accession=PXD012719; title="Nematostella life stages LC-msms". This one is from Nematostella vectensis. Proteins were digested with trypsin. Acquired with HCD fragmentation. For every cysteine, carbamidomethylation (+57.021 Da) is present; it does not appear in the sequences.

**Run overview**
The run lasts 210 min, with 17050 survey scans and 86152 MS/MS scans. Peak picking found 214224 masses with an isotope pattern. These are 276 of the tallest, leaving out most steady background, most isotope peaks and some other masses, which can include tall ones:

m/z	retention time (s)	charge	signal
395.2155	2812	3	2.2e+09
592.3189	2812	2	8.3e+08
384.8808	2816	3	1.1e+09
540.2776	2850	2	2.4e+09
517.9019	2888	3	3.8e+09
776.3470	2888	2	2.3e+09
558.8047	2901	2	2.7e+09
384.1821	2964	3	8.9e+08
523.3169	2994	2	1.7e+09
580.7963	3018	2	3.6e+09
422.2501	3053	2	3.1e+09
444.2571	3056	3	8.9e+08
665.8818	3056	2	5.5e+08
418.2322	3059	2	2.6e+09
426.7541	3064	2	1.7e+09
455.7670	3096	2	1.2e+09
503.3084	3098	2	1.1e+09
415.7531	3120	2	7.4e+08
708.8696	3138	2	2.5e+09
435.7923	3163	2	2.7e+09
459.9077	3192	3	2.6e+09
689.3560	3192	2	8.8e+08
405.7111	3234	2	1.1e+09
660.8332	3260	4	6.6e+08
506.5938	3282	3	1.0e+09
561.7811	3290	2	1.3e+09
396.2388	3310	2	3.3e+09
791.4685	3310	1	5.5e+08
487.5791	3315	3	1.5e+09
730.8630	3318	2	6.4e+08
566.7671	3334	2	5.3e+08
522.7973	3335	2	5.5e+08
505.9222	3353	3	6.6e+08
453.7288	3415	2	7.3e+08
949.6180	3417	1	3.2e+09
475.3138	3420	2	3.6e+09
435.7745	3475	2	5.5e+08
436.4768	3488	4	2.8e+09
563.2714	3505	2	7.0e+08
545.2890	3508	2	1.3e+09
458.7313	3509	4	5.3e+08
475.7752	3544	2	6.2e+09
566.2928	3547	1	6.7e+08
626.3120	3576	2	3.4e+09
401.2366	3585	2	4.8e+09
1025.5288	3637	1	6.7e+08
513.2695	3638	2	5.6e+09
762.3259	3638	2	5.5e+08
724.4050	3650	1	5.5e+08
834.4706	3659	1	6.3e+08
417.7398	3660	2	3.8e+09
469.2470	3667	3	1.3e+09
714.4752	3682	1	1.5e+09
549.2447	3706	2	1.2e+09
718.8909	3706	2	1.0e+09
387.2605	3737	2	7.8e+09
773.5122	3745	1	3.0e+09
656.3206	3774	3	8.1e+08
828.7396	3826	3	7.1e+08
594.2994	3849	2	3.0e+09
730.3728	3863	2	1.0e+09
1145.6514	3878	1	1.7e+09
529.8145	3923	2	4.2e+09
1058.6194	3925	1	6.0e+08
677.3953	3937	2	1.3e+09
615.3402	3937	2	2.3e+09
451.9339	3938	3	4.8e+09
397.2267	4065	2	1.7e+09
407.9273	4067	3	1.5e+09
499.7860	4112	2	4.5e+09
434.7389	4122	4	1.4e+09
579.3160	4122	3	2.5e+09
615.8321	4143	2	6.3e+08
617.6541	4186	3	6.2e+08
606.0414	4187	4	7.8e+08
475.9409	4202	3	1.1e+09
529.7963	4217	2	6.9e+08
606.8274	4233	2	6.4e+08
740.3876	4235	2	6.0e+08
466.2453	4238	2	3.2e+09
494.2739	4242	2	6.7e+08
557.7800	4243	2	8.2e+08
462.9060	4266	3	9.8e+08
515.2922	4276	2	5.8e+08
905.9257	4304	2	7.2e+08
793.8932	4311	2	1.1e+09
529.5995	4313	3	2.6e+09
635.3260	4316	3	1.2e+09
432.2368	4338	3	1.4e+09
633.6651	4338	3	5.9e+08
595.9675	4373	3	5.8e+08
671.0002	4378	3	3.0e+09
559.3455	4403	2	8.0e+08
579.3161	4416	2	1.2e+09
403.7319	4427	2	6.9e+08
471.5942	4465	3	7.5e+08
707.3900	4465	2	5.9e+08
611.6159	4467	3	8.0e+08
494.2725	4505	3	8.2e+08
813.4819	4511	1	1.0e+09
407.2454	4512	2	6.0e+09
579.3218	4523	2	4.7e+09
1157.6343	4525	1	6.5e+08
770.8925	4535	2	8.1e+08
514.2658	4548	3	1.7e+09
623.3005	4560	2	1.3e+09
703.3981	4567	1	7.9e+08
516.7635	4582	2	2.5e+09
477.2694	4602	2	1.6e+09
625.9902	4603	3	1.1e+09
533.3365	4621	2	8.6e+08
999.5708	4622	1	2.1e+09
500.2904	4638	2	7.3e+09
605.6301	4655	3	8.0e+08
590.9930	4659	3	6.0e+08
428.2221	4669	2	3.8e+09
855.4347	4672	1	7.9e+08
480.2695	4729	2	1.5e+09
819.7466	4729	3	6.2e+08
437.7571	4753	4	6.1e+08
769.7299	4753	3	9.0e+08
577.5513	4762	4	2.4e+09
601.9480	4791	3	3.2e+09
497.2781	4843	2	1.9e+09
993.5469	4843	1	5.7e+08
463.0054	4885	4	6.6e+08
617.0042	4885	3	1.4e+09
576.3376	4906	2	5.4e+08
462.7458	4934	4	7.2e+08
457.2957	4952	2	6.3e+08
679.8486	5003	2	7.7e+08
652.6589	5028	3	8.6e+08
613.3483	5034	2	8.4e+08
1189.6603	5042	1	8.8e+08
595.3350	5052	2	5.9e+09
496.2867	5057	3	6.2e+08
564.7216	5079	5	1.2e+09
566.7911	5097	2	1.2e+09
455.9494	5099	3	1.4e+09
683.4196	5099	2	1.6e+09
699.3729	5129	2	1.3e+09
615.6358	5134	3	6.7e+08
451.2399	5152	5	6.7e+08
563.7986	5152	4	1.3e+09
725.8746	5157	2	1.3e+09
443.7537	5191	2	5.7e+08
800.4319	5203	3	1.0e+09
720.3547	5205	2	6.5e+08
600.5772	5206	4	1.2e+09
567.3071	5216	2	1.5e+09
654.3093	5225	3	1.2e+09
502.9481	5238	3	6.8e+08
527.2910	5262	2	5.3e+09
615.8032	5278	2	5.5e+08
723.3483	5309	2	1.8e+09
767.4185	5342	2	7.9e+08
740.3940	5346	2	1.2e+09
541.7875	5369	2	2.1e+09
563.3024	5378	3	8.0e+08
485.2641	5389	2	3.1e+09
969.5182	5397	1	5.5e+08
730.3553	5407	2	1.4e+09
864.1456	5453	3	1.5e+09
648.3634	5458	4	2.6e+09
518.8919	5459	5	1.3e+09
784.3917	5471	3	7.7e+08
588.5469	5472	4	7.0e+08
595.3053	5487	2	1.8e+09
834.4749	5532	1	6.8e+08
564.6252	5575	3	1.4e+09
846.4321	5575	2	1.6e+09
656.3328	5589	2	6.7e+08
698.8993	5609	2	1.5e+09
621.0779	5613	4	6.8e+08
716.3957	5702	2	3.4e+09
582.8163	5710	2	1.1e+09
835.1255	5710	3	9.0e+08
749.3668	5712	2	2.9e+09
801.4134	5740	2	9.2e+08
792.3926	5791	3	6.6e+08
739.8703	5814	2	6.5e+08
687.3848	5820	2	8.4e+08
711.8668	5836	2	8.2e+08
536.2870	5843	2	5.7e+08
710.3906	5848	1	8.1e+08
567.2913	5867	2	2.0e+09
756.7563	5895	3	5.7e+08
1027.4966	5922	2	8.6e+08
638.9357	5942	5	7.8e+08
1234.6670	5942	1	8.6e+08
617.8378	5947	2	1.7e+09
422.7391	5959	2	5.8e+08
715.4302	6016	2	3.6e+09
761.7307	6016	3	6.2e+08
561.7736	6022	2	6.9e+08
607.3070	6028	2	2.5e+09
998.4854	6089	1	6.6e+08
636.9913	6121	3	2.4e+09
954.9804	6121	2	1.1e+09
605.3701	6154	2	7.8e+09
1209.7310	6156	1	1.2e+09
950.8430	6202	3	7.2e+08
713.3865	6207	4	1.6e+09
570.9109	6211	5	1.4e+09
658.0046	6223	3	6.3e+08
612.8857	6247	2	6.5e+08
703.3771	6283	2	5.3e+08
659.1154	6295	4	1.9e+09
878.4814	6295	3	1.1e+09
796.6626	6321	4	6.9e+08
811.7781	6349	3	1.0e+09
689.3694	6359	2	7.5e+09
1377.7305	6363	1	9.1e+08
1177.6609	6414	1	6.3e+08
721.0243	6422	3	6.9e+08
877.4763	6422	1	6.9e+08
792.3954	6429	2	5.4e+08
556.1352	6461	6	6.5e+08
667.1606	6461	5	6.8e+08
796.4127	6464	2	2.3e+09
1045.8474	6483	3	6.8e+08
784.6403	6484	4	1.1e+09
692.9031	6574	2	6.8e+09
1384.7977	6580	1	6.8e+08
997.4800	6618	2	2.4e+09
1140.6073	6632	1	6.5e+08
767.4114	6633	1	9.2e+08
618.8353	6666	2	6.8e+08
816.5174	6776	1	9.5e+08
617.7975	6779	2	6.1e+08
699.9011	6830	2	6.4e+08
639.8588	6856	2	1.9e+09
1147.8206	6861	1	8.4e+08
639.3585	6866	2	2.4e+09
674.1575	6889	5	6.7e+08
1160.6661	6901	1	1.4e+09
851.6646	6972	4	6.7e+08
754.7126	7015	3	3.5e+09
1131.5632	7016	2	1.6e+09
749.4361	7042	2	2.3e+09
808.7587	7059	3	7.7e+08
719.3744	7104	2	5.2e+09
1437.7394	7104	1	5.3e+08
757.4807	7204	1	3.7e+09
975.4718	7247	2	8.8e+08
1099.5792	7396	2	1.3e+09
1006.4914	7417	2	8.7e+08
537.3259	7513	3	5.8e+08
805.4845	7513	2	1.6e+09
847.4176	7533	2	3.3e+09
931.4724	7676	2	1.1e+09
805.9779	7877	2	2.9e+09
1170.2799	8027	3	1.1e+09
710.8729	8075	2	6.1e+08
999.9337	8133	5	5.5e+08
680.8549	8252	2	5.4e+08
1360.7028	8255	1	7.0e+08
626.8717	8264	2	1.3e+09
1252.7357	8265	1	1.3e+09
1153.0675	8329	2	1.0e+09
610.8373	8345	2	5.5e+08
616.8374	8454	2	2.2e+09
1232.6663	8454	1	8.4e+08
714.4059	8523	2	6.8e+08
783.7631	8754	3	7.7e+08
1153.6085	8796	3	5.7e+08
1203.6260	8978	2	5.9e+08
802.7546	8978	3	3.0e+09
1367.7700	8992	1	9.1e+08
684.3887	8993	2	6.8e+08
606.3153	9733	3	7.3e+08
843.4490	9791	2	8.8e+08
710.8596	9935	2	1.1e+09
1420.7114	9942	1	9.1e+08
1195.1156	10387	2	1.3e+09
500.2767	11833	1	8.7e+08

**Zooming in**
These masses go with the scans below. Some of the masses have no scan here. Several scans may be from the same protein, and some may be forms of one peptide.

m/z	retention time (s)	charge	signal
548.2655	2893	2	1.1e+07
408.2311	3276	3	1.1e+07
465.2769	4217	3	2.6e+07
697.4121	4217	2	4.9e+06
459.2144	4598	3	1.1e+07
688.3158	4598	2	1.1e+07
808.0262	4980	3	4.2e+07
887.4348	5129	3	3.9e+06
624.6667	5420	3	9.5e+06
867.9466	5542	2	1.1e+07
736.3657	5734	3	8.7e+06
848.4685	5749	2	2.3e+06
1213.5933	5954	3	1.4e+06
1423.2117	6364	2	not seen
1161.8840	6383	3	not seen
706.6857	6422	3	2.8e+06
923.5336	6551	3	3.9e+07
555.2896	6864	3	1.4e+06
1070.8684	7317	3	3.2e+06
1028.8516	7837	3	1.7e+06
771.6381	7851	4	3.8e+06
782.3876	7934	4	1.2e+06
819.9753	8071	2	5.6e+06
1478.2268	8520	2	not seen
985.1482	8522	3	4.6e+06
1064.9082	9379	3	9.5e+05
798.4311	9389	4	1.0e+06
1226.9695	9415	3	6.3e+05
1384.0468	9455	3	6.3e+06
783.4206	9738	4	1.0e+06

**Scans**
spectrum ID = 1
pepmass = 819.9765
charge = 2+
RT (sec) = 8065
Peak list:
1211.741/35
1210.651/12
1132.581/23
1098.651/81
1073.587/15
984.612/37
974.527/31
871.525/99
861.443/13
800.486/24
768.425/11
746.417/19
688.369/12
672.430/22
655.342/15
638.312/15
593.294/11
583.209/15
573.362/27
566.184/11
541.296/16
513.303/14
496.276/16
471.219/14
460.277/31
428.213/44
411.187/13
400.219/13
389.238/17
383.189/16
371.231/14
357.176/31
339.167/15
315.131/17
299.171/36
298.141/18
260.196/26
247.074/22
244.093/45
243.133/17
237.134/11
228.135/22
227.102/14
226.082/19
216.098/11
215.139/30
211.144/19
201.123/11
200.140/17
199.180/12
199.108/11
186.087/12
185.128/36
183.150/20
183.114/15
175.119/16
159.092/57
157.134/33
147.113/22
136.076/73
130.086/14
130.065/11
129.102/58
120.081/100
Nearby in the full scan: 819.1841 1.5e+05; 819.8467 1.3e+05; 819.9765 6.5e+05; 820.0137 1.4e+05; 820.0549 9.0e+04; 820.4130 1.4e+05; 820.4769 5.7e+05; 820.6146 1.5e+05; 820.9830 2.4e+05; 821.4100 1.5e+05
Best hit: LANELNIAQVLAELK (high, 99%)
Source protein: AP complex subunit beta (NEMVEDRAFT_v1g190491, A7SJK8)
Fragment annotation: [(129.102, "y(1)-H2O"), (130.086, "y(1)-NH3"), (147.113, "y(1)"), (157.134, "a(2)"), (185.128, "b(2)"), (186.087, "internal AN"), (200.140, "internal LN-CO"), (215.139, "internal EL-CO"), (216.098, "internal NE-CO"), (226.082, "internal NE-H2O"), (228.135, "internal LN"), (243.133, "internal EL"), (244.093, "internal NE"), (260.196, "y(2)"), (299.171, "b(3)"), (315.131, "internal ANE"), (339.167, "internal NEL-H2O"), (357.176, "internal NEL"), (371.231, "y(3)-H2O"), (389.238, "y(3)"), (400.219, "a(4)"), (411.187, "b(4)-NH3"), (428.213, "b(4)"), (460.277, "y(4)"), (471.219, "internal NELN"), (513.303, "a(5)"), (541.296, "b(5)"), (573.362, "y(5)"), (638.312, "b(6)-NH3"), (655.342, "b(6)"), (672.430, "y(6)"), (768.425, "b(7)"), (800.486, "y(7)"), (871.525, "y(8)"), (984.612, "y(9)"), (1098.651, "y(10)"), (1211.741, "y(11)")]

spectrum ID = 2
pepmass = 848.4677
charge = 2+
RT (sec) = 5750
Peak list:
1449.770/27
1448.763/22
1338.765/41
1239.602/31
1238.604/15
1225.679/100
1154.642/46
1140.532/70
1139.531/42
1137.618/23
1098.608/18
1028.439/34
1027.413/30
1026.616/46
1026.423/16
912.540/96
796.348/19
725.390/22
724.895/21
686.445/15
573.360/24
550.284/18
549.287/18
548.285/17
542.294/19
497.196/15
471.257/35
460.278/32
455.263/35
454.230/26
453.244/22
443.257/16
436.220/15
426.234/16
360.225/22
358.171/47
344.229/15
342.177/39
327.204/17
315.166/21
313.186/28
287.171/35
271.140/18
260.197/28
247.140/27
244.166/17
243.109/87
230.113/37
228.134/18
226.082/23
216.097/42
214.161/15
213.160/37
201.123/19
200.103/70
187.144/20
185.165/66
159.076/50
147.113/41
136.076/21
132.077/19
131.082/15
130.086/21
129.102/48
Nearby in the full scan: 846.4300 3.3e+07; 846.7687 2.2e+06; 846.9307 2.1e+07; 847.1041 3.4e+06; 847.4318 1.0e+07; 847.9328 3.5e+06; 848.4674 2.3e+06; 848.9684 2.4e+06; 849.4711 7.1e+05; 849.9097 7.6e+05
Best hit: SAAQLAQNPELLAELK (high, 99%)
Source protein: ZZ-type domain-containing protein (NEMVEDRAFT_v1g85254, A7RKW6)
Fragment annotation: [(129.102, "y(1)-H2O"), (130.086, "y(1)-NH3"), (131.082, "a(2)"), (147.113, "y(1)"), (159.076, "b(2)"), (200.103, "internal AQ"), (230.113, "b(3)"), (243.109, "internal QN"), (260.197, "y(2)"), (271.140, "internal AAQ"), (313.186, "internal AQL"), (358.171, "b(4)"), (453.244, "b(5)-H2O"), (454.230, "b(5)-NH3"), (460.278, "y(4)"), (471.257, "b(5)"), (542.294, "b(6)"), (573.360, "y(5)"), (686.445, "y(6)"), (912.540, "y(8)"), (1137.618, "y(10)-NH3"), (1154.642, "y(10)"), (1225.679, "y(11)"), (1338.765, "y(12)")]

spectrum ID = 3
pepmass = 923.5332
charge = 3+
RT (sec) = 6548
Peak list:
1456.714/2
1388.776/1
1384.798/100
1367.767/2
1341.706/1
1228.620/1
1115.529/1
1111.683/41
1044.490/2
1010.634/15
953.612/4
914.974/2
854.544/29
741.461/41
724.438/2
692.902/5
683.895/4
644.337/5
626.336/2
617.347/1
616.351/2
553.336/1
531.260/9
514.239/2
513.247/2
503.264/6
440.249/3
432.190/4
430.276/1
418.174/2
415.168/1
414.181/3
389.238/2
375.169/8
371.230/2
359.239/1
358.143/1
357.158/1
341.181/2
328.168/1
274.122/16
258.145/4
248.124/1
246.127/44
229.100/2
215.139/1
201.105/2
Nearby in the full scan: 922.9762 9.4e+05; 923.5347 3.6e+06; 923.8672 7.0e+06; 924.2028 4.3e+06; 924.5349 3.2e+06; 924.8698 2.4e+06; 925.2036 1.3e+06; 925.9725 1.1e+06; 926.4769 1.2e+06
Best hit: not identified

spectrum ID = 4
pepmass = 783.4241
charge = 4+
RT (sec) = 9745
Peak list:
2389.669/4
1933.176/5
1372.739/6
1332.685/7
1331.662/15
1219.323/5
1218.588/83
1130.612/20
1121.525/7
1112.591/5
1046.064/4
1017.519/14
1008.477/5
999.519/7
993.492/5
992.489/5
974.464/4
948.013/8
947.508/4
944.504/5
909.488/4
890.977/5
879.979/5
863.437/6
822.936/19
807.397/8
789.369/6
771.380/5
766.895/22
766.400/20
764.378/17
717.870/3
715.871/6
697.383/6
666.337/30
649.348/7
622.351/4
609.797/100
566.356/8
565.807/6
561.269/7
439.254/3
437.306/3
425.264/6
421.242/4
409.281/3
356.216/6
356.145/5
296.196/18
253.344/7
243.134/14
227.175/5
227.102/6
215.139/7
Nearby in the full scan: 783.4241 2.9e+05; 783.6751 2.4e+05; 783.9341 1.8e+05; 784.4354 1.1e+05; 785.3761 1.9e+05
Best hit: FGSSVESLPLLLELLTVLPEEVDSHHLR isolated at M+1 (high, 99%)
Source protein: Transportin-3 (NEMVEDRAFT_v1g174976, A7SW84)
Fragment annotation: [(215.139, "internal LT"), (227.102, "internal PE"), (227.175, "internal LL"), (243.134, "internal LE"), (356.145, "internal PEE"), (356.216, "internal LLE"), (425.264, "y(3)"), (439.254, "internal VLPE"), (561.269, "y(9)(2+)"), (566.356, "internal PLLLE"), (609.797, "y(10)(2+)"), (649.348, "y(5)"), (666.337, "y(11)(2+)"), (715.871, "y(12)(2+)"), (764.378, "y(6)"), (766.400, "y(13)(2+)"), (766.895, "y(13)(2+) 13C"), (789.369, "b(8)-H2O"), (807.397, "b(8)"), (822.936, "y(14)(2+)"), (863.437, "y(7)"), (974.464, "y(8)-H2O"), (992.489, "y(8)"), (993.492, "y(8) 13C"), (999.519, "b(10)-H2O"), (1017.519, "b(10)"), (1112.591, "b(11)-H2O"), (1121.525, "y(9)"), (1130.612, "b(11)"), (1218.588, "y(10)"), (1331.662, "y(11)"), (1372.739, "b(13)")]

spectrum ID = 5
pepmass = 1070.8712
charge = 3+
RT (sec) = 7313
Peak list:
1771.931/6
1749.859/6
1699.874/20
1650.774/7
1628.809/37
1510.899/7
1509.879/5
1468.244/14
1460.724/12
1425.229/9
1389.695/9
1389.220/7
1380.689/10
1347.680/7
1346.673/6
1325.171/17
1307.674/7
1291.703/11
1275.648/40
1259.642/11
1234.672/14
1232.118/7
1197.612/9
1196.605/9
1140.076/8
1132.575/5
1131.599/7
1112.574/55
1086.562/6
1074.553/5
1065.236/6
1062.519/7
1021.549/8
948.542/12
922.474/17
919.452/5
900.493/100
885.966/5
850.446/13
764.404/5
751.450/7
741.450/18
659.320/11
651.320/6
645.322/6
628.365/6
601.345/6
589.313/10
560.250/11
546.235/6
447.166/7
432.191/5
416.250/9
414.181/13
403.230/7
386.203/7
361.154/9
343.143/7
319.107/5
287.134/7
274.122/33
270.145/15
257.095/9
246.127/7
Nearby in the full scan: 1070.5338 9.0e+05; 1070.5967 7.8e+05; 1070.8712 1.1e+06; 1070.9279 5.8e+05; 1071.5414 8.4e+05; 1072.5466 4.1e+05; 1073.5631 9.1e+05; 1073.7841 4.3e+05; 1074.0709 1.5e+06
Best hit: LCSAQVSALNQISHAPANSFPDPTLWLDR isolated at M+2 (high, 99%)
Source protein: Transportin-3 (NEMVEDRAFT_v1g174976, A7SW84)
Fragment annotation: [(246.127, "a(2)"), (274.122, "b(2)"), (287.134, "internal SAQ"), (319.107, "internal CSA"), (343.143, "b(3)-H2O"), (361.154, "b(3)"), (386.203, "y(3)-NH3"), (403.230, "y(3)"), (414.181, "b(4)-H2O"), (432.191, "b(4)"), (447.166, "internal CSAQ"), (560.250, "b(5)"), (589.313, "y(4)"), (659.320, "b(6)"), (900.493, "y(7)"), (1112.574, "y(9)"), (1196.605, "y(21)(2+)"), (1232.118, "y(22)(2+)"), (1259.642, "y(10)"), (1275.648, "y(23)(2+)"), (1325.171, "y(24)(2+)"), (1346.673, "y(11)"), (1347.680, "y(11) 13C"), (1380.689, "y(25)-NH3(2+)"), (1460.724, "y(12)"), (1468.244, "y(27)(2+)"), (1628.809, "y(14)")]

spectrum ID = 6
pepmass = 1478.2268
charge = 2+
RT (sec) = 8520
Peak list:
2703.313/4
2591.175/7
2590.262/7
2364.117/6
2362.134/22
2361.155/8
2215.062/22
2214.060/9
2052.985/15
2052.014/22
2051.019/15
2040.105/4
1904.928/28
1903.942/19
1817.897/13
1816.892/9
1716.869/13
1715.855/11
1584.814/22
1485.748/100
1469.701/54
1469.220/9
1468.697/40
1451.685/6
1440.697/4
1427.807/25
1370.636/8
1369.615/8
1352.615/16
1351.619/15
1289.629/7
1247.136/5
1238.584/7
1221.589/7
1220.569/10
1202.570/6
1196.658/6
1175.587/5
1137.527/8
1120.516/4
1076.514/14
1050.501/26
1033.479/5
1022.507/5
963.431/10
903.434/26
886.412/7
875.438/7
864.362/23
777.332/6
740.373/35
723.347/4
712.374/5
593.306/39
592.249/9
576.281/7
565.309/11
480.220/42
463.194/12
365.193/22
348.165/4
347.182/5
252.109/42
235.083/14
Best hit: NHLDIFYFSTMVPVNVLVSNAGNMDR isolated at M+2 (high, 99%)
Source protein: AP complex subunit beta (NEMVEDRAFT_v1g190491, A7SJK8)
Fragment annotation: [(235.083, "b(2)-NH3"), (252.109, "b(2)"), (347.182, "b(3)-H2O"), (348.165, "b(3)-NH3"), (365.193, "b(3)"), (463.194, "b(4)-NH3"), (480.220, "b(4)"), (565.309, "a(5)"), (576.281, "b(5)-NH3"), (592.249, "y(5)"), (593.306, "b(5)"), (712.374, "a(6)"), (723.347, "b(6)-NH3"), (740.373, "b(6)"), (777.332, "y(7)"), (864.362, "y(8)"), (875.438, "a(7)"), (886.412, "b(7)-NH3"), (903.434, "b(7)"), (963.431, "y(9)"), (1022.507, "a(8)"), (1033.479, "b(8)-NH3"), (1050.501, "b(8)"), (1076.514, "y(10)"), (1120.516, "b(9)-NH3"), (1137.527, "b(9)"), (1175.587, "y(11)"), (1220.569, "b(10)-H2O"), (1238.584, "b(10)"), (1289.629, "y(12)"), (1351.619, "b(11)-H2O"), (1352.615, "b(11)-NH3"), (1369.615, "b(11)"), (1440.697, "a(12)"), (1451.685, "b(12)-NH3"), (1468.697, "b(12)"), (1469.701, "b(12) 13C"), (1485.748, "y(14)"), (1584.814, "y(15)"), (1715.855, "y(16)"), (1716.869, "y(16) 13C"), (1816.892, "y(17)"), (1817.897, "y(17) 13C"), (1903.942, "y(18)"), (2051.019, "y(19)"), (2052.014, "y(19) 13C"), (2214.060, "y(20)"), (2215.062, "y(20) 13C"), (2361.155, "y(21)")]

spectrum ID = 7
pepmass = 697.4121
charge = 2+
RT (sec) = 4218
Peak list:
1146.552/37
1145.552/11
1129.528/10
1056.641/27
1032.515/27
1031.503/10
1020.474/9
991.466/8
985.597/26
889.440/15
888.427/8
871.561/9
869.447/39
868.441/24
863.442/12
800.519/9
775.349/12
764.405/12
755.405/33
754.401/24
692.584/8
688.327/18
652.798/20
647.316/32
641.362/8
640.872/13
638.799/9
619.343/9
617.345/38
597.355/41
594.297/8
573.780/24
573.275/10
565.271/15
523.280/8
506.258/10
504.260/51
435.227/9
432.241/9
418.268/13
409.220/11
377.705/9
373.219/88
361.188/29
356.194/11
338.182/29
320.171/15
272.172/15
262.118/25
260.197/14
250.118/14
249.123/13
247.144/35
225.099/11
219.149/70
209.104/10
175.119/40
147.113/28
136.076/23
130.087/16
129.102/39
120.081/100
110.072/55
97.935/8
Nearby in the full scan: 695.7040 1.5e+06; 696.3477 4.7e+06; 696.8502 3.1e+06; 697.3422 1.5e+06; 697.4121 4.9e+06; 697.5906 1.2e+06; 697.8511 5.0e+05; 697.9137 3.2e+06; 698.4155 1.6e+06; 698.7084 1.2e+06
Best hit: LSHANAAVVLSAIK (high, 99%)
Source protein: AP complex subunit beta (NEMVEDRAFT_v1g190491, A7SJK8)
Fragment annotation: [(110.072, "imm(H)"), (129.102, "y(1)-H2O"), (130.087, "y(1)-NH3"), (147.113, "y(1)"), (260.197, "y(2)"), (320.171, "b(3)-H2O"), (338.182, "b(3)"), (356.194, "internal NAAV"), (409.220, "b(4)"), (418.268, "y(4)"), (432.241, "b(9)(2+)"), (594.297, "b(6)"), (597.355, "y(12)(2+)"), (640.872, "y(13)(2+)"), (764.405, "b(8)"), (800.519, "y(8)"), (871.561, "y(9)"), (985.597, "y(10)"), (1056.641, "y(11)")]

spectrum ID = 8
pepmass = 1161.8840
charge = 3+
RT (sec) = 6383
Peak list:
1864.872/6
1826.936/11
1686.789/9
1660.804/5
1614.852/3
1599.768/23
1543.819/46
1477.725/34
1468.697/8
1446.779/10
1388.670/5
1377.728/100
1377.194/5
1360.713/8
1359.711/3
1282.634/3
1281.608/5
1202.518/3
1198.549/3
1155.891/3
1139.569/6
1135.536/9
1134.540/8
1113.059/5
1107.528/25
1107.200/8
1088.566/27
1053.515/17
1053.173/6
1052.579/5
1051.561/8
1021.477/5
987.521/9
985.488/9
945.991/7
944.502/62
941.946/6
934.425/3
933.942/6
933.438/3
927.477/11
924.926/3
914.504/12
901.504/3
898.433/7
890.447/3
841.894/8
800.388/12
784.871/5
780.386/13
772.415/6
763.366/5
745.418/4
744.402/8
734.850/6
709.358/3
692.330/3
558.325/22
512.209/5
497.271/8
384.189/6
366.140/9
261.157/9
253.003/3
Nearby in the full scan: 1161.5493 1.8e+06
Best hit: FNGGGHLNHSIFWTNLSPNGGGEPTGELMEAIK isolated at M+2 (fairly high, 90%)
Source protein: Superoxide dismutase (NEMVEDRAFT_v1g236349, A7RHP7)
Fragment annotation: [(784.871, "b(14)(2+)"), (800.388, "y(16)(2+)"), (841.894, "b(15)(2+)"), (898.433, "b(16)(2+)"), (933.438, "b(17)-NH3(2+)"), (933.942, "b(17)-NH3(2+) 13C"), (934.425, "b(9)"), (941.946, "b(17)(2+)"), (1088.566, "y(10)"), (1134.540, "b(11)"), (1135.536, "b(11) 13C"), (1281.608, "b(12)"), (1388.670, "y(14)"), (1599.768, "y(16)"), (1686.789, "y(17)"), (1864.872, "b(17)-H2O")]

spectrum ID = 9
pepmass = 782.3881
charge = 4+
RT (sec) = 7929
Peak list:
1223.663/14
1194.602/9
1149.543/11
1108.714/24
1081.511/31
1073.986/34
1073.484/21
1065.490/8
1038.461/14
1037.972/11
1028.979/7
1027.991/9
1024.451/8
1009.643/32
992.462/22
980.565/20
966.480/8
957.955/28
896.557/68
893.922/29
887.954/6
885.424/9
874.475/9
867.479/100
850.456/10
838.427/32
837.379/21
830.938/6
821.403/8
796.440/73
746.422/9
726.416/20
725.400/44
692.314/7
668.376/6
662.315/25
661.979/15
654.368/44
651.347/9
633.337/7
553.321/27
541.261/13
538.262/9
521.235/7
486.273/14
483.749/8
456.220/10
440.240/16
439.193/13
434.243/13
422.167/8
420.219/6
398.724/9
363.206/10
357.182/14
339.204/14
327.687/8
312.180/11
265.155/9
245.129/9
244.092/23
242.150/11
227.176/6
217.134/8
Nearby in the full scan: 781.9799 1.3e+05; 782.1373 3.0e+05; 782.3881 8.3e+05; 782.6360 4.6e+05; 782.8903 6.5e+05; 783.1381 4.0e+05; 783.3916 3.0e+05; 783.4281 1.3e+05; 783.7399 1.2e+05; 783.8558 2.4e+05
Best hit: FPLQFLQCDMANHALQCAIAAATLQHR isolated at M+1 (high, 98%)
Source protein: Transportin-3 (NEMVEDRAFT_v1g174976, A7SW84)
Fragment annotation: [(217.134, "a(2)"), (242.150, "internal LQ"), (245.129, "b(2)"), (312.180, "y(2)"), (327.687, "y(5)(2+)"), (339.204, "internal PLQ"), (363.206, "y(6)(2+)"), (398.724, "y(7)(2+)"), (434.243, "y(8)(2+)"), (440.240, "y(3)"), (486.273, "b(4)"), (553.321, "y(4)"), (633.337, "b(5)"), (654.368, "y(5)"), (725.400, "y(6)"), (746.422, "b(6)"), (796.440, "y(7)"), (830.938, "y(15)(2+)"), (837.379, "b(14)(2+)"), (850.456, "y(8)-NH3"), (867.479, "y(8)"), (874.475, "b(7)"), (887.954, "y(16)(2+)"), (893.922, "b(15)(2+)"), (957.955, "b(16)(2+)"), (980.565, "y(9)"), (1037.972, "b(17)(2+)"), (1073.484, "b(18)(2+)"), (1073.986, "b(18)(2+) 13C"), (1149.543, "b(9)"), (1194.602, "y(11)-NH3")]

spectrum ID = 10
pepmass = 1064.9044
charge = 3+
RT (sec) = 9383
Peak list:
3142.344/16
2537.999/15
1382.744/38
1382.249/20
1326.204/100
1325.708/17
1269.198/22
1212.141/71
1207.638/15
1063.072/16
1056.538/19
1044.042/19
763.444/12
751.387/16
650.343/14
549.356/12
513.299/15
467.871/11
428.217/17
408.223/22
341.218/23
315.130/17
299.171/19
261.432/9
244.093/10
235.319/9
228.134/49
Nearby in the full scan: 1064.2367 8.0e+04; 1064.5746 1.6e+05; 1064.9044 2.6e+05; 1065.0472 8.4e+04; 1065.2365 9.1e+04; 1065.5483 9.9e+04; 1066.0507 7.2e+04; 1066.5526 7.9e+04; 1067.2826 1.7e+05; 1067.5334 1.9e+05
Best hit: LANELNIAQVLAELKEYATEVDVDFVRK isolated at M+2 (fairly high, 85%)
Source protein: AP complex subunit beta (NEMVEDRAFT_v1g190491, A7SJK8)
Fragment annotation: [(299.171, "b(3)"), (315.130, "internal ANE"), (341.218, "internal LNI"), (428.217, "b(4)"), (549.356, "y(4)"), (751.387, "b(7)-NH3"), (763.444, "y(6)"), (1063.072, "y(18)(2+)"), (1207.638, "y(10)"), (1212.141, "y(21)(2+)"), (1325.708, "y(23)(2+)"), (1326.204, "y(23)(2+) 13C"), (1382.249, "y(24)(2+)"), (1382.744, "y(24)(2+) 13C")]

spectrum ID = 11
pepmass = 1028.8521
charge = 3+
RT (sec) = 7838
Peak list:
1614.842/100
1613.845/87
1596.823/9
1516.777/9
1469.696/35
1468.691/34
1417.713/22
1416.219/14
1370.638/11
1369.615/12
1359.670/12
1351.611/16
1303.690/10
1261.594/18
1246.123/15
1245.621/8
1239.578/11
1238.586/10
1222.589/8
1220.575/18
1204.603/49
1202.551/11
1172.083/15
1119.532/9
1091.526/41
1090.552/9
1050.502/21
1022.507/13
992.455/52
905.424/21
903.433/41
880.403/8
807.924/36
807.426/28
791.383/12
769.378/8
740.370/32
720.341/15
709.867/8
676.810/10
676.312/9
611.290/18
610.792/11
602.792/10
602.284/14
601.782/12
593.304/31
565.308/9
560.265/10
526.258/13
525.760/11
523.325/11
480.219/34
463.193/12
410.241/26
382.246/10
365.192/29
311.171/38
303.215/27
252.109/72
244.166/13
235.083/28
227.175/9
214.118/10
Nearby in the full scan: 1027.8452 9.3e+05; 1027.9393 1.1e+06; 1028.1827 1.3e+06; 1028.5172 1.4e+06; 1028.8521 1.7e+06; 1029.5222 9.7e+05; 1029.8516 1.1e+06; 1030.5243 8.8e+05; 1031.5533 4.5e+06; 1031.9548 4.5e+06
Best hit: NHLDIFYFSTMVPVNVLVSNAGNMDRK isolated at M+3 (medium, 70%) or NHLDIFYFSTMVPVN[Deamidated]VLVSNAGNMDRK isolated at M+2 (very low, 25%)
Source protein: AP complex subunit beta (NEMVEDRAFT_v1g190491, A7SJK8)
Fragment annotation under the best match: [(214.118, "internal VN"), (235.083, "b(2)-NH3"), (252.109, "b(2)"), (303.215, "y(2)"), (311.171, "internal PVN"), (365.192, "b(3)"), (410.241, "internal VPVN"), (463.193, "b(4)-NH3"), (480.219, "b(4)"), (523.325, "internal PVNVL"), (525.760, "b(8)(2+)"), (526.258, "b(8)(2+) 13C"), (560.265, "b(9)-H2O(2+)"), (565.308, "a(5)"), (593.304, "b(5)"), (610.792, "b(10)-H2O(2+)"), (611.290, "b(10)-H2O(2+) 13C"), (676.312, "b(11)-H2O(2+)"), (676.810, "b(11)-NH3(2+)"), (720.341, "y(6)"), (740.370, "b(6)"), (791.383, "y(7)"), (807.426, "y(15)(2+)"), (807.924, "y(15)(2+) 13C"), (903.433, "b(7)"), (905.424, "y(8)"), (992.455, "y(9)"), (1022.507, "a(8)"), (1050.502, "b(8)"), (1091.526, "y(10)"), (1119.532, "b(9)-H2O"), (1204.603, "y(11)"), (1220.575, "b(10)-H2O"), (1238.586, "b(10)"), (1303.690, "y(12)"), (1351.611, "b(11)-H2O"), (1369.615, "b(11)"), (1417.713, "y(13)"), (1468.691, "b(12)"), (1469.696, "b(12) 13C"), (1516.777, "y(14)"), (1596.823, "y(15)-NH3"), (1613.845, "y(15)"), (1614.842, "y(15) 13C")]

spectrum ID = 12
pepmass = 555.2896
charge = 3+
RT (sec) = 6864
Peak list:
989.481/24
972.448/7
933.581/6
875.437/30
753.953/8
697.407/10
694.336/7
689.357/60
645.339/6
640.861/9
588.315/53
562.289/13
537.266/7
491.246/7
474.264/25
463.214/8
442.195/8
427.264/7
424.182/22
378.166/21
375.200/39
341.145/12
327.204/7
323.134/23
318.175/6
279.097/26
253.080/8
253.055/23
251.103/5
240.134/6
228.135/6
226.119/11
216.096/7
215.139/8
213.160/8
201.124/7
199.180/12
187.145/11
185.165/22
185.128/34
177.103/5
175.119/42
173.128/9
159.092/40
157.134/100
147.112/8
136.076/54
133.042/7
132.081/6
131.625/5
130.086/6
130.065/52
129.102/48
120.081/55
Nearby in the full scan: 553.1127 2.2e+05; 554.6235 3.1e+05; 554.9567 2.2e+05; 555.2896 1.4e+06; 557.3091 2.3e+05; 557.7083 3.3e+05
Best hit: AIYDVINWTNVAER (fairly high, 90%)
Source protein: Superoxide dismutase (NEMVEDRAFT_v1g236349, A7RHP7)
Fragment annotation: [(136.076, "imm(Y)"), (157.134, "a(2)"), (159.092, "imm(W)"), (175.119, "y(1)"), (185.128, "b(2)"), (185.165, "internal VI-CO"), (213.160, "internal VI"), (216.096, "internal TN"), (228.135, "internal IN"), (251.103, "internal YD-CO"), (279.097, "internal YD"), (327.204, "internal VIN"), (375.200, "y(3)"), (378.166, "internal YDV"), (463.214, "b(4)"), (474.264, "y(4)"), (491.246, "internal IYDV"), (562.289, "b(5)"), (588.315, "y(5)"), (689.357, "y(6)"), (875.437, "y(7)"), (972.448, "y(8)-NH3"), (989.481, "y(8)")]

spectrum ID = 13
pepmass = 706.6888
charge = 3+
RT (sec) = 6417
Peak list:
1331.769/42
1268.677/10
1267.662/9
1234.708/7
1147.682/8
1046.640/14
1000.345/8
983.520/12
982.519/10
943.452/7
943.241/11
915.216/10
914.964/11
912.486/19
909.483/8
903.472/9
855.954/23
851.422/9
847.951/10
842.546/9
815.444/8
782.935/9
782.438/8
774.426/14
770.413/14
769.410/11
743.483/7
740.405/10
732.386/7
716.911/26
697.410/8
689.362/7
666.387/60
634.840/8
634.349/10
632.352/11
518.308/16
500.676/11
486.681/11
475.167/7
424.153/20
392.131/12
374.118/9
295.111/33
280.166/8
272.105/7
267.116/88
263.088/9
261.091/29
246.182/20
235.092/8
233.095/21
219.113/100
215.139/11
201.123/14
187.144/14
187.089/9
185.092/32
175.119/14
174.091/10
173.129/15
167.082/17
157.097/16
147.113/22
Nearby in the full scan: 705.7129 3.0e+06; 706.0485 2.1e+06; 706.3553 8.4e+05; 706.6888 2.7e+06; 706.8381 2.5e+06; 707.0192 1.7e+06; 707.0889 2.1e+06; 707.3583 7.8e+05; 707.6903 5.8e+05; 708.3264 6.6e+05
Best hit: YMEMMTPSTGFVQNILKK (high, 99%)
Source protein: AP complex subunit beta (NEMVEDRAFT_v1g190491, A7SJK8)
Fragment annotation: [(147.113, "y(1)"), (267.116, "a(2)"), (295.111, "b(2)"), (374.118, "internal MEM-H2O"), (392.131, "internal MEM"), (424.153, "b(3)"), (666.387, "y(12)(2+)"), (716.911, "y(13)(2+)"), (743.483, "y(6)"), (782.438, "y(14)(2+)"), (782.935, "y(14)(2+) 13C"), (842.546, "y(7)"), (847.951, "y(15)(2+)"), (903.472, "y(16)-H2O(2+)"), (1046.640, "y(9)"), (1147.682, "y(10)"), (1234.708, "y(11)"), (1331.769, "y(12)")]

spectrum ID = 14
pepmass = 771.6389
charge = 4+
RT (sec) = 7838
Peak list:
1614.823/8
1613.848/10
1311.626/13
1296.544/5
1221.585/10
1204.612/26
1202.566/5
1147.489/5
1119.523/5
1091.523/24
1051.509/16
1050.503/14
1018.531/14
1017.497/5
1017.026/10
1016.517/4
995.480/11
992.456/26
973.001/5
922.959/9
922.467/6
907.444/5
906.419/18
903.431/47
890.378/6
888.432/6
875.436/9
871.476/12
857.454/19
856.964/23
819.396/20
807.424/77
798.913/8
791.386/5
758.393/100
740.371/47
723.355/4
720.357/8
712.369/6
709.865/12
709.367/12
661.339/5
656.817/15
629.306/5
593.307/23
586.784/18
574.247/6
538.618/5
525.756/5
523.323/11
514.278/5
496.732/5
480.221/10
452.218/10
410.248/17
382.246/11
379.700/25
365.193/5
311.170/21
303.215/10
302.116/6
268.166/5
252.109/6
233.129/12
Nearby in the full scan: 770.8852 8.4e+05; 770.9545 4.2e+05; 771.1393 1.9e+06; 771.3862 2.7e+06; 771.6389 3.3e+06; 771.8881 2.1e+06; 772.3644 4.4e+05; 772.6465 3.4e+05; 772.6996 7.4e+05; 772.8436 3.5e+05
Best hit: NHLDIFYFSTMVPVNVLVSNAGNMDRK isolated at M+2 (high, 99%)
Source protein: AP complex subunit beta (NEMVEDRAFT_v1g190491, A7SJK8)
Fragment annotation: [(252.109, "b(2)"), (303.215, "y(2)"), (311.170, "internal PVN"), (365.193, "b(3)"), (452.218, "b(7)(2+)"), (480.221, "b(4)"), (496.732, "y(9)(2+)"), (523.323, "internal PVNVL"), (525.756, "b(8)(2+)"), (538.618, "y(15)(3+)"), (593.307, "b(5)"), (709.367, "y(13)(2+)"), (709.865, "y(13)(2+) 13C"), (723.355, "b(6)-NH3"), (740.371, "b(6)"), (791.386, "y(7)"), (798.913, "y(15)-NH3(2+)"), (807.424, "y(15)(2+)"), (856.964, "y(16)(2+)"), (875.436, "a(7)"), (903.431, "b(7)"), (922.467, "y(17)(2+)"), (973.001, "y(18)(2+)"), (992.456, "y(9)"), (1016.517, "y(19)(2+)"), (1017.026, "y(19)(2+) 13C"), (1050.503, "b(8)"), (1051.509, "b(8) 13C"), (1091.523, "y(10)"), (1119.523, "b(9)-H2O"), (1204.612, "y(11)"), (1613.848, "y(15)")]

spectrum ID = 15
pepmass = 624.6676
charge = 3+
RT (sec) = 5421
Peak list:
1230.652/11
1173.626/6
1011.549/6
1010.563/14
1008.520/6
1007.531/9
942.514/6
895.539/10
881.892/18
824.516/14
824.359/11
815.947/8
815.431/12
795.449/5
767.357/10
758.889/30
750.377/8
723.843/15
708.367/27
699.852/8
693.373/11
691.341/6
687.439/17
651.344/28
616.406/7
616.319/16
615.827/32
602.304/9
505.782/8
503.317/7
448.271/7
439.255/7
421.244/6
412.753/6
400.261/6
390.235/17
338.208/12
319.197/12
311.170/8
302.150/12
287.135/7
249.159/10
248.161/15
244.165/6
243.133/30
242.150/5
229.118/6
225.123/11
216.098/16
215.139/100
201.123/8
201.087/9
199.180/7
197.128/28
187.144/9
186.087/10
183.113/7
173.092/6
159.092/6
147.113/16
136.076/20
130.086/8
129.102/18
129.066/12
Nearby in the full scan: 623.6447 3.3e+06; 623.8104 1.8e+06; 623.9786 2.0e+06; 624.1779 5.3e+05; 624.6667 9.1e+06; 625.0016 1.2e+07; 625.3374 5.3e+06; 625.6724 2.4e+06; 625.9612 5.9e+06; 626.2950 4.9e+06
Best hit: EILTNAGYDAHALIAATK (high, 99%)
Source protein: C2H2-type domain-containing protein (NEMVEDRAFT_v1g243590, A7S8K4)
Fragment annotation: [(129.066, "internal AG"), (129.102, "y(1)-H2O"), (130.086, "y(1)-NH3"), (136.076, "imm(Y)"), (147.113, "y(1)"), (173.092, "internal AT"), (186.087, "internal NA"), (215.139, "a(2)"), (216.098, "internal TN"), (225.123, "b(2)-H2O"), (243.133, "b(2)"), (248.161, "y(2)"), (287.135, "internal TNA"), (319.197, "y(3)"), (338.208, "b(3)-H2O"), (390.235, "y(4)"), (412.753, "y(8)(2+)"), (439.255, "b(4)-H2O"), (448.271, "y(9)(2+)"), (503.317, "y(5)"), (505.782, "y(10)(2+)"), (615.827, "y(12)(2+)"), (616.406, "y(6)"), (651.344, "y(13)(2+)"), (687.439, "y(7)"), (699.852, "y(14)-NH3(2+)"), (708.367, "y(14)(2+)"), (750.377, "y(15)-NH3(2+)"), (758.889, "y(15)(2+)"), (815.431, "y(16)(2+)"), (895.539, "y(9)"), (1010.563, "y(10)"), (1173.626, "y(11)"), (1230.652, "y(12)")]

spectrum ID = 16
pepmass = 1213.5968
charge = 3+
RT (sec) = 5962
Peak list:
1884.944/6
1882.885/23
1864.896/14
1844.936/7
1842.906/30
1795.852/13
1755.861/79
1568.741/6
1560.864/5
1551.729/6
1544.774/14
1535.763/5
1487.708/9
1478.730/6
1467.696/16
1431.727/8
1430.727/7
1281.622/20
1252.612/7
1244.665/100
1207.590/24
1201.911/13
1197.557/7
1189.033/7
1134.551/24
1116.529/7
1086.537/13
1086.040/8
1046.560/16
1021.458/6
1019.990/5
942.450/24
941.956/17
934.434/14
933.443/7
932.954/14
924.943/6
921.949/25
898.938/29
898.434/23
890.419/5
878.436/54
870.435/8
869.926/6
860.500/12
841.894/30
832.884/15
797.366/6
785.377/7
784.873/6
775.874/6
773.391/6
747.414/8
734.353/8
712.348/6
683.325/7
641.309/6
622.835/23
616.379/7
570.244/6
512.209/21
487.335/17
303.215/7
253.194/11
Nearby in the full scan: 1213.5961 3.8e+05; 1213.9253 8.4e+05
Best hit: FNGGGHLNHSIFWTNLSPNGGGEPTGELMEAIKR isolated at M+1 (high, 99%)
Source protein: Superoxide dismutase (NEMVEDRAFT_v1g236349, A7RHP7)
Fragment annotation: [(303.215, "y(2)"), (487.335, "y(4)"), (512.209, "internal PNGGGE"), (570.244, "b(6)"), (616.379, "y(5)"), (622.835, "y(11)(2+)"), (641.309, "b(12)(2+)"), (683.325, "b(7)"), (734.353, "b(13)(2+)"), (747.414, "y(6)"), (775.874, "b(14)-H2O(2+)"), (784.873, "b(14)(2+)"), (785.377, "b(14)(2+) 13C"), (797.366, "b(8)"), (832.884, "b(15)-H2O(2+)"), (841.894, "b(15)(2+)"), (860.500, "y(7)"), (869.926, "y(17)-NH3(2+)"), (870.435, "y(17)-NH3(2+) 13C"), (878.436, "y(17)(2+)"), (898.434, "b(16)(2+)"), (898.938, "b(16)(2+) 13C"), (921.949, "y(18)(2+)"), (932.954, "b(17)-H2O(2+)"), (933.443, "b(17)-NH3(2+)"), (934.434, "b(9)"), (941.956, "b(17)(2+)"), (942.450, "b(17)(2+) 13C"), (1021.458, "b(10)"), (1046.560, "y(9)"), (1086.040, "y(21)(2+)"), (1086.537, "y(21)(2+) 13C"), (1116.529, "b(11)-H2O"), (1134.551, "b(11)"), (1189.033, "b(23)-NH3(2+)"), (1197.557, "b(23)(2+)"), (1207.590, "precursor-NH3(3+)"), (1244.665, "y(11)"), (1252.612, "y(23)(2+)"), (1281.622, "b(12)"), (1430.727, "y(13)"), (1431.727, "y(13) 13C"), (1467.696, "b(13)"), (1544.774, "y(15)"), (1551.729, "b(14)-NH3"), (1568.741, "b(14)"), (1755.861, "y(17)"), (1795.852, "b(16)"), (1842.906, "y(18)"), (1864.896, "b(17)-H2O"), (1882.885, "b(17)")]

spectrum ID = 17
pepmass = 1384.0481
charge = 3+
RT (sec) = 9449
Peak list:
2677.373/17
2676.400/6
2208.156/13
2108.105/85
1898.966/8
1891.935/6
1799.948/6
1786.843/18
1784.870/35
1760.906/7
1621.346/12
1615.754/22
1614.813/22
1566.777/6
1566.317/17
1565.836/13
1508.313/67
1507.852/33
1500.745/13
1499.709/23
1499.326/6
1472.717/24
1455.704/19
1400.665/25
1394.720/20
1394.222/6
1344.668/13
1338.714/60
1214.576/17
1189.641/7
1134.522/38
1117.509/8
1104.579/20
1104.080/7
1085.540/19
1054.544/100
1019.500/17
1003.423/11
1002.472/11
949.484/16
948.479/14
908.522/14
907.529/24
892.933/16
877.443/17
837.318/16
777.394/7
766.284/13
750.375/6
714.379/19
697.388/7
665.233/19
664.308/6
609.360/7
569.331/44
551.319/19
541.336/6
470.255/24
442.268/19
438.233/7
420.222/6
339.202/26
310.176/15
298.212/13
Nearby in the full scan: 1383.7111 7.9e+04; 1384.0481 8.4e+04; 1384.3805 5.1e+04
Best hit: LAIATCFNQDPLQPTTGLVPLLGIDVWEHAYYLQYK isolated at M+2 (high, 98%)
Source protein: Superoxide dismutase (NEMVEDRAFT_v1g236349, A7RHP7)
Fragment annotation: [(298.212, "b(3)"), (310.176, "y(2)"), (339.202, "internal PLQ"), (420.222, "y(3)-H2O"), (438.233, "y(3)"), (551.319, "y(4)"), (569.331, "internal PTTGLV"), (609.360, "internal PLLGID"), (714.379, "y(5)"), (750.375, "y(11)(2+)"), (777.394, "b(7)"), (877.443, "y(6)"), (892.933, "y(14)(2+)"), (948.479, "y(7)"), (949.484, "y(15)(2+)"), (1002.472, "b(9)-NH3"), (1019.500, "b(9)"), (1054.544, "y(17)(2+)"), (1085.540, "y(8)"), (1104.080, "y(18)(2+)"), (1104.579, "y(18)(2+) 13C"), (1117.509, "b(10)-NH3"), (1134.522, "b(10)"), (1214.576, "y(9)"), (1338.714, "y(23)(2+)"), (1344.668, "b(12)"), (1394.222, "y(24)-NH3(2+)"), (1394.720, "y(24)-NH3(2+) 13C"), (1400.665, "y(10)"), (1455.704, "b(13)-NH3"), (1472.717, "b(13)"), (1784.870, "y(14)"), (2108.105, "y(17)"), (2676.400, "y(23)")]

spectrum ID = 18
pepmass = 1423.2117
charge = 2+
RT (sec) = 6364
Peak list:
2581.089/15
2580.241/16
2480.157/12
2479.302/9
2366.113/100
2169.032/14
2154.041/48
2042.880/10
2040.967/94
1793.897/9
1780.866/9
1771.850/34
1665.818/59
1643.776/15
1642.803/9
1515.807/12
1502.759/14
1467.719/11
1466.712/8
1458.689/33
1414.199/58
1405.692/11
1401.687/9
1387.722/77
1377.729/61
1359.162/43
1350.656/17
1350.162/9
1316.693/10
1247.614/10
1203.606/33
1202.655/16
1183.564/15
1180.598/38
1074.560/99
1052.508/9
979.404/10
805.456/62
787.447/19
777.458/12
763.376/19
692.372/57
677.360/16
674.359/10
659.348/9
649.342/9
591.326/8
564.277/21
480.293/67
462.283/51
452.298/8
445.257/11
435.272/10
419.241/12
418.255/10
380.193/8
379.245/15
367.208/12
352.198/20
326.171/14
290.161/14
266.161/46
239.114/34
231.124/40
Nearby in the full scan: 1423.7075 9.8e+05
Best hit: KHTLPDLPYDYDALEPTINTEIMR (high, 99%)
Source protein: Superoxide dismutase (NEMVEDRAFT_v1g236349, A7RHP7)
Fragment annotation: [(239.114, "internal HT"), (266.161, "b(2)"), (326.171, "internal LPD"), (352.198, "internal HTL"), (367.208, "b(3)"), (419.241, "y(3)"), (452.298, "a(4)"), (462.283, "b(4)-H2O"), (480.293, "b(4)"), (674.359, "b(6)-H2O"), (692.372, "b(6)"), (763.376, "y(6)"), (777.458, "a(7)"), (787.447, "b(7)-H2O"), (805.456, "b(7)"), (1074.560, "y(9)"), (1180.598, "b(10)"), (1183.564, "y(20)(2+)"), (1203.606, "y(10)"), (1316.693, "y(11)"), (1350.162, "y(23)-H2O(2+)"), (1350.656, "y(23)-NH3(2+)"), (1359.162, "y(23)(2+)"), (1387.722, "y(12)"), (1414.199, "precursor-H2O(2+)"), (1458.689, "b(12)"), (1502.759, "y(13)"), (1642.803, "b(14)"), (1665.818, "y(14)"), (1771.850, "b(15)"), (2040.967, "y(17)"), (2154.041, "y(18)"), (2366.113, "y(20)"), (2580.241, "y(22)")]

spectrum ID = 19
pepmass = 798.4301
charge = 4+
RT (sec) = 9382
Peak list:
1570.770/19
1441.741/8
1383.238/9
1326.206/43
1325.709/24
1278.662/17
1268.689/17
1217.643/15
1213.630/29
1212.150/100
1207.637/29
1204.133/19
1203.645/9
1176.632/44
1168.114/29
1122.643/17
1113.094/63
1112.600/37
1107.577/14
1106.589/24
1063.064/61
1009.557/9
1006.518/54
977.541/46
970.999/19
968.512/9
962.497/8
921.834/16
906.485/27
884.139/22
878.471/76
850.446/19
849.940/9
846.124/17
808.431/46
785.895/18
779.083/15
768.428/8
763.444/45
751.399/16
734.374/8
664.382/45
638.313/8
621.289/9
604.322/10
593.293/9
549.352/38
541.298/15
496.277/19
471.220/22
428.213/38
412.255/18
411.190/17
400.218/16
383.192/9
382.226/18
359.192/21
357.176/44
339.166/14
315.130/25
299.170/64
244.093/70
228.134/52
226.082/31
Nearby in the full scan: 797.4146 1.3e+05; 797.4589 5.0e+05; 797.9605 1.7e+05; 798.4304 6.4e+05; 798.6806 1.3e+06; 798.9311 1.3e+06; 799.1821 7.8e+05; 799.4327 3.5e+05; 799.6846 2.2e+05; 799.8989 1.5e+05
Compared with scan 1, the neutral mass is about 1551.75 Da heavier. Shared peaks include scan 1's b(3), b(4), b(5) and b(7).
Best hit: LANELNIAQVLAELKEYATEVDVDFVRK (high, 99%)
Source protein: AP complex subunit beta (NEMVEDRAFT_v1g190491, A7SJK8)
Fragment annotation: [(226.082, "internal NE-H2O"), (228.134, "internal LN"), (244.093, "internal NE"), (299.170, "b(3)"), (315.130, "internal ANE"), (339.166, "internal NEL-H2O"), (357.176, "internal NEL"), (382.226, "y(6)(2+)"), (400.218, "a(4)"), (411.190, "b(4)-NH3"), (412.255, "internal LNIA"), (428.213, "b(4)"), (471.220, "internal NELN"), (541.298, "b(5)"), (549.352, "y(4)"), (604.322, "y(10)(2+)"), (638.313, "b(6)-NH3"), (664.382, "y(5)"), (751.399, "b(7)-NH3"), (763.444, "y(6)"), (768.428, "b(7)"), (785.895, "y(13)(2+)"), (808.431, "y(21)(3+)"), (846.124, "y(22)(3+)"), (849.940, "y(14)(2+)"), (878.471, "y(7)"), (884.139, "y(23)(3+)"), (906.485, "y(15)(2+)"), (921.834, "y(24)(3+)"), (962.497, "y(16)-NH3(2+)"), (970.999, "y(16)(2+)"), (977.541, "y(8)"), (1006.518, "y(17)(2+)"), (1063.064, "y(18)(2+)"), (1106.589, "y(9)"), (1107.577, "b(20)(2+)"), (1112.600, "y(19)(2+)"), (1113.094, "y(19)(2+) 13C"), (1168.114, "y(20)-NH3(2+)"), (1176.632, "y(20)(2+)"), (1203.645, "y(21)-NH3(2+)"), (1207.637, "y(10)"), (1212.150, "y(21)(2+)"), (1268.689, "y(22)(2+)"), (1278.662, "y(11)"), (1325.709, "y(23)(2+)"), (1326.206, "y(23)(2+) 13C"), (1441.741, "y(12)"), (1570.770, "y(13)")]

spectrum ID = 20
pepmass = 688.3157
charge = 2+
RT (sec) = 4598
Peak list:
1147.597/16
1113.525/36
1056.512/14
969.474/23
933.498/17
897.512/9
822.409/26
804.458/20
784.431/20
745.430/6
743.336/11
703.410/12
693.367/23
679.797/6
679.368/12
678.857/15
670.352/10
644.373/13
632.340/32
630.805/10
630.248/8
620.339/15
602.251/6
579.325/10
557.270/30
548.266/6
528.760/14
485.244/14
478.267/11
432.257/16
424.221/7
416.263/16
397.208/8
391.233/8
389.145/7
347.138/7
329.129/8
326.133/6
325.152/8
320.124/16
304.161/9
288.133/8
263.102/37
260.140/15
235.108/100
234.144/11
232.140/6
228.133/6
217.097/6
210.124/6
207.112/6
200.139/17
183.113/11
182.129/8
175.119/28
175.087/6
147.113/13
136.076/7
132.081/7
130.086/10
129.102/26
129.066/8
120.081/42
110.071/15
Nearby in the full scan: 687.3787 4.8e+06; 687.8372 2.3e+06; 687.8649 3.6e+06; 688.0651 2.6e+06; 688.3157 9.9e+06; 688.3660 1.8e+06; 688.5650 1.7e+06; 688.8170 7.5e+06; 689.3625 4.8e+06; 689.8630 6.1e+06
Best hit: DFGSFENFKER (high, 99%)
Source protein: Superoxide dismutase (NEMVEDRAFT_v1g236349, A7RHP7)
Fragment annotation: [(120.081, "imm(F)"), (175.119, "y(1)"), (235.108, "a(2)"), (263.102, "b(2)"), (304.161, "y(2)"), (320.124, "b(3)"), (389.145, "b(4)-H2O"), (432.257, "y(3)"), (485.244, "y(7)(2+)"), (528.760, "y(8)(2+)"), (548.266, "y(9)-H2O(2+)"), (557.270, "y(9)(2+)"), (579.325, "y(4)"), (630.805, "y(10)(2+)"), (679.797, "precursor-NH3(2+)"), (693.367, "y(5)"), (822.409, "y(6)"), (969.474, "y(7)"), (1056.512, "y(8)"), (1113.525, "y(9)")]

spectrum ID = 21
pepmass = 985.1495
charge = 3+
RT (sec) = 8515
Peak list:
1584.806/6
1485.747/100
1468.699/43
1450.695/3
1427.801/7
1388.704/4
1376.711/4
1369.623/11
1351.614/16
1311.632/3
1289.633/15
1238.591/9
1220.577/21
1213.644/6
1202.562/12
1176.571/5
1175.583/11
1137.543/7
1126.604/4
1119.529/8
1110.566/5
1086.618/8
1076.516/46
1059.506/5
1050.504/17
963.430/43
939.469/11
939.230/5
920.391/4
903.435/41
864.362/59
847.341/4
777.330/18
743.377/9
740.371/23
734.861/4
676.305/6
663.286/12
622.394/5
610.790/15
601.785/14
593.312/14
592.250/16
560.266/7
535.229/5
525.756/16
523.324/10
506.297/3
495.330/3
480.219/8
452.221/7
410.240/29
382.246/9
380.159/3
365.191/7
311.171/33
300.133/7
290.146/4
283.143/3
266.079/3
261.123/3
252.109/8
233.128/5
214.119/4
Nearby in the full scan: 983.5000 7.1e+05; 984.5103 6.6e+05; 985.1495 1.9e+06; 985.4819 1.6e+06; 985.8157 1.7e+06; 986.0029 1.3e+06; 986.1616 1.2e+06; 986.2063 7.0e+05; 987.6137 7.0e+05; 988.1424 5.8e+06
Best hit: NHLDIFYFSTMVPVNVLVSNAGNMDR (high, 99%)
Source protein: AP complex subunit beta (NEMVEDRAFT_v1g190491, A7SJK8)
Fragment annotation: [(214.119, "internal VN"), (252.109, "b(2)"), (290.146, "y(2)"), (311.171, "internal PVN"), (365.191, "b(3)"), (410.240, "internal VPVN"), (452.221, "b(7)(2+)"), (480.219, "b(4)"), (523.324, "internal PVNVL"), (525.756, "b(8)(2+)"), (535.229, "y(4)"), (560.266, "b(9)-H2O(2+)"), (592.250, "y(5)"), (610.790, "b(10)-H2O(2+)"), (622.394, "internal PVNVLV"), (663.286, "y(6)"), (676.305, "b(11)-H2O(2+)"), (740.371, "b(6)"), (743.377, "y(14)(2+)"), (777.330, "y(7)"), (847.341, "y(8)-NH3"), (864.362, "y(8)"), (903.435, "b(7)"), (939.469, "b(16)(2+)"), (963.430, "y(9)"), (1050.504, "b(8)"), (1076.516, "y(10)"), (1119.529, "b(9)-H2O"), (1137.543, "b(9)"), (1175.583, "y(11)"), (1220.577, "b(10)-H2O"), (1238.591, "b(10)"), (1289.633, "y(12)"), (1351.614, "b(11)-H2O"), (1369.623, "b(11)"), (1388.704, "y(13)"), (1468.699, "b(12)"), (1485.747, "y(14)"), (1584.806, "y(15)")]

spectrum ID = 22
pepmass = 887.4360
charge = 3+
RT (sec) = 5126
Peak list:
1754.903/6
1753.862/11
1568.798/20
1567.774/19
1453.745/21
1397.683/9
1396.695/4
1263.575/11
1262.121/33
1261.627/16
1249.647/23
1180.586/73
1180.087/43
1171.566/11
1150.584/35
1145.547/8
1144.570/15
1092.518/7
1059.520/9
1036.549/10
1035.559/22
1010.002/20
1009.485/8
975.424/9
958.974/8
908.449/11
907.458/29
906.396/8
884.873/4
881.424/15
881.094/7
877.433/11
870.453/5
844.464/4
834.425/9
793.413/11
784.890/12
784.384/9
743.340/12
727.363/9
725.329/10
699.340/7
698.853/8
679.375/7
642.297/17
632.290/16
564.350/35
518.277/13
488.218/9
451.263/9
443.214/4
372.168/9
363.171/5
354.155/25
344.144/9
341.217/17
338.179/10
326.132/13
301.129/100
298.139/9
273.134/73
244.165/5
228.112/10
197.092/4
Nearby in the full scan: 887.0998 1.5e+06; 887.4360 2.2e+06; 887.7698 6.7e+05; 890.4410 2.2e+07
Best hit: unidentified

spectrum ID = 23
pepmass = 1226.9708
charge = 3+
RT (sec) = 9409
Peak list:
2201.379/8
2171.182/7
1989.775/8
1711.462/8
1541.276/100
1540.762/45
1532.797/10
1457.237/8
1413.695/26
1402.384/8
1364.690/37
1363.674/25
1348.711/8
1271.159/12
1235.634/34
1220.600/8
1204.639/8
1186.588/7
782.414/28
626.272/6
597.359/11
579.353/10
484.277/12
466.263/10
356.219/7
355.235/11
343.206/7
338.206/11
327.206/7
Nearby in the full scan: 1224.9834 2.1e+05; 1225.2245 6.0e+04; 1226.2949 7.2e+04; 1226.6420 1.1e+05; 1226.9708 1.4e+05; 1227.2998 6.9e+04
Best hit: ELLQLPASVGEAPTFGFTEDVASIFFKPQGPLDR isolated at M+2 (low, 60%)
Source protein: ZZ-type domain-containing protein (NEMVEDRAFT_v1g85254, A7RKW6), if the peptide is right
Fragment annotation: [(338.206, "b(3)-H2O"), (355.235, "internal LLQ"), (356.219, "b(3)"), (466.263, "b(4)-H2O"), (484.277, "b(4)"), (579.353, "b(5)-H2O"), (597.359, "b(5)"), (782.414, "y(7)"), (1186.588, "y(21)(2+)"), (1204.639, "y(10)"), (1363.674, "y(25)(2+)"), (1540.762, "y(29)(2+)"), (1541.276, "y(29)(2+) 13C")]

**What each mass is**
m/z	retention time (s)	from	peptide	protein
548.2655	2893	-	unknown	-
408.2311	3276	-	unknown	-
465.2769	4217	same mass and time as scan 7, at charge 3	LSHANAAVVLSAIK	AP complex subunit beta (A7SJK8)
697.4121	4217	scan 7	LSHANAAVVLSAIK	AP complex subunit beta (A7SJK8)
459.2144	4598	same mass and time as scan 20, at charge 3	DFGSFENFKER	Superoxide dismutase (A7RHP7)
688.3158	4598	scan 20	DFGSFENFKER	Superoxide dismutase (A7RHP7)
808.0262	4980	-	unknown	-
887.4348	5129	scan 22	unknown	-
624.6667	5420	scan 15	EILTNAGYDAHALIAATK	C2H2-type domain-containing protein (A7S8K4)
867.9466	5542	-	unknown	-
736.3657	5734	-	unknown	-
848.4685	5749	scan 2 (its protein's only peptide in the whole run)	SAAQLAQNPELLAELK	ZZ-type domain-containing protein (A7RKW6) (rests on one peptide)
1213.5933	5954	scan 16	FNGGGHLNHSIFWTNLSPNGGGEPTGELMEAIKR isolated at M+1	Superoxide dismutase (A7RHP7)
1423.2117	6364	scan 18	KHTLPDLPYDYDALEPTINTEIMR	Superoxide dismutase (A7RHP7)
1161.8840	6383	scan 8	FNGGGHLNHSIFWTNLSPNGGGEPTGELMEAIK isolated at M+2	Superoxide dismutase (A7RHP7)
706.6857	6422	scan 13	YMEMMTPSTGFVQNILKK	AP complex subunit beta (A7SJK8)
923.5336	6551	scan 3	unknown	-
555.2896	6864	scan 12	AIYDVINWTNVAER	Superoxide dismutase (A7RHP7)
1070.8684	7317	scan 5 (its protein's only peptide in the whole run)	LCSAQVSALNQISHAPANSFPDPTLWLDR isolated at M+2	Transportin-3 (A7SW84) (rests on one peptide)
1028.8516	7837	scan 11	NHLDIFYFSTMVPVNVLVSNAGNMDRK isolated at M+3 (uncertain)	AP complex subunit beta (A7SJK8)
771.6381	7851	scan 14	NHLDIFYFSTMVPVNVLVSNAGNMDRK isolated at M+2	AP complex subunit beta (A7SJK8)
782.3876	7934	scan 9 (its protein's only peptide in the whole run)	FPLQFLQCDMANHALQCAIAAATLQHR isolated at M+1	Transportin-3 (A7SW84) (rests on one peptide)
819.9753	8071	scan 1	LANELNIAQVLAELK	AP complex subunit beta (A7SJK8)
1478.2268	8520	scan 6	NHLDIFYFSTMVPVNVLVSNAGNMDR isolated at M+2	AP complex subunit beta (A7SJK8)
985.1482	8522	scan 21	NHLDIFYFSTMVPVNVLVSNAGNMDR	AP complex subunit beta (A7SJK8)
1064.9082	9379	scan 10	LANELNIAQVLAELKEYATEVDVDFVRK isolated at M+2	AP complex subunit beta (A7SJK8)
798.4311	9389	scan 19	LANELNIAQVLAELKEYATEVDVDFVRK	AP complex subunit beta (A7SJK8)
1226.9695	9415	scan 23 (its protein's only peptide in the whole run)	ELLQLPASVGEAPTFGFTEDVASIFFKPQGPLDR isolated at M+2 (uncertain)	ZZ-type domain-containing protein (A7RKW6), if the peptide is right (rests on one peptide)
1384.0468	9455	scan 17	LAIATCFNQDPLQPTTGLVPLLGIDVWEHAYYLQYK isolated at M+2	Superoxide dismutase (A7RHP7)
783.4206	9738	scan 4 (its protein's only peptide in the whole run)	FGSSVESLPLLLELLTVLPEEVDSHHLR isolated at M+1	Transportin-3 (A7SW84) (rests on one peptide)

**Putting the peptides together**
- Scans 1, 6, 7, 10, 11, 13, 14, 19 and 21: 6 peptides of AP complex subunit beta (NEMVEDRAFT_v1g190491, A7SJK8). These scans cover residues 249-262, 267-284, 346-373 and 811-837 of its 882 residues.
- Scans 4, 5 and 9: 3 peptides of Transportin-3 (NEMVEDRAFT_v1g174976, A7SW84). These scans cover residues 136-163, 591-619 and 768-794 of its 934 residues.
- Scans 8, 12, 16, 17, 18 and 20: 6 peptides of Superoxide dismutase (NEMVEDRAFT_v1g236349, A7RHP7). These scans cover residues 24-47, 89-133, 158-193 and 202-215 of its 221 residues.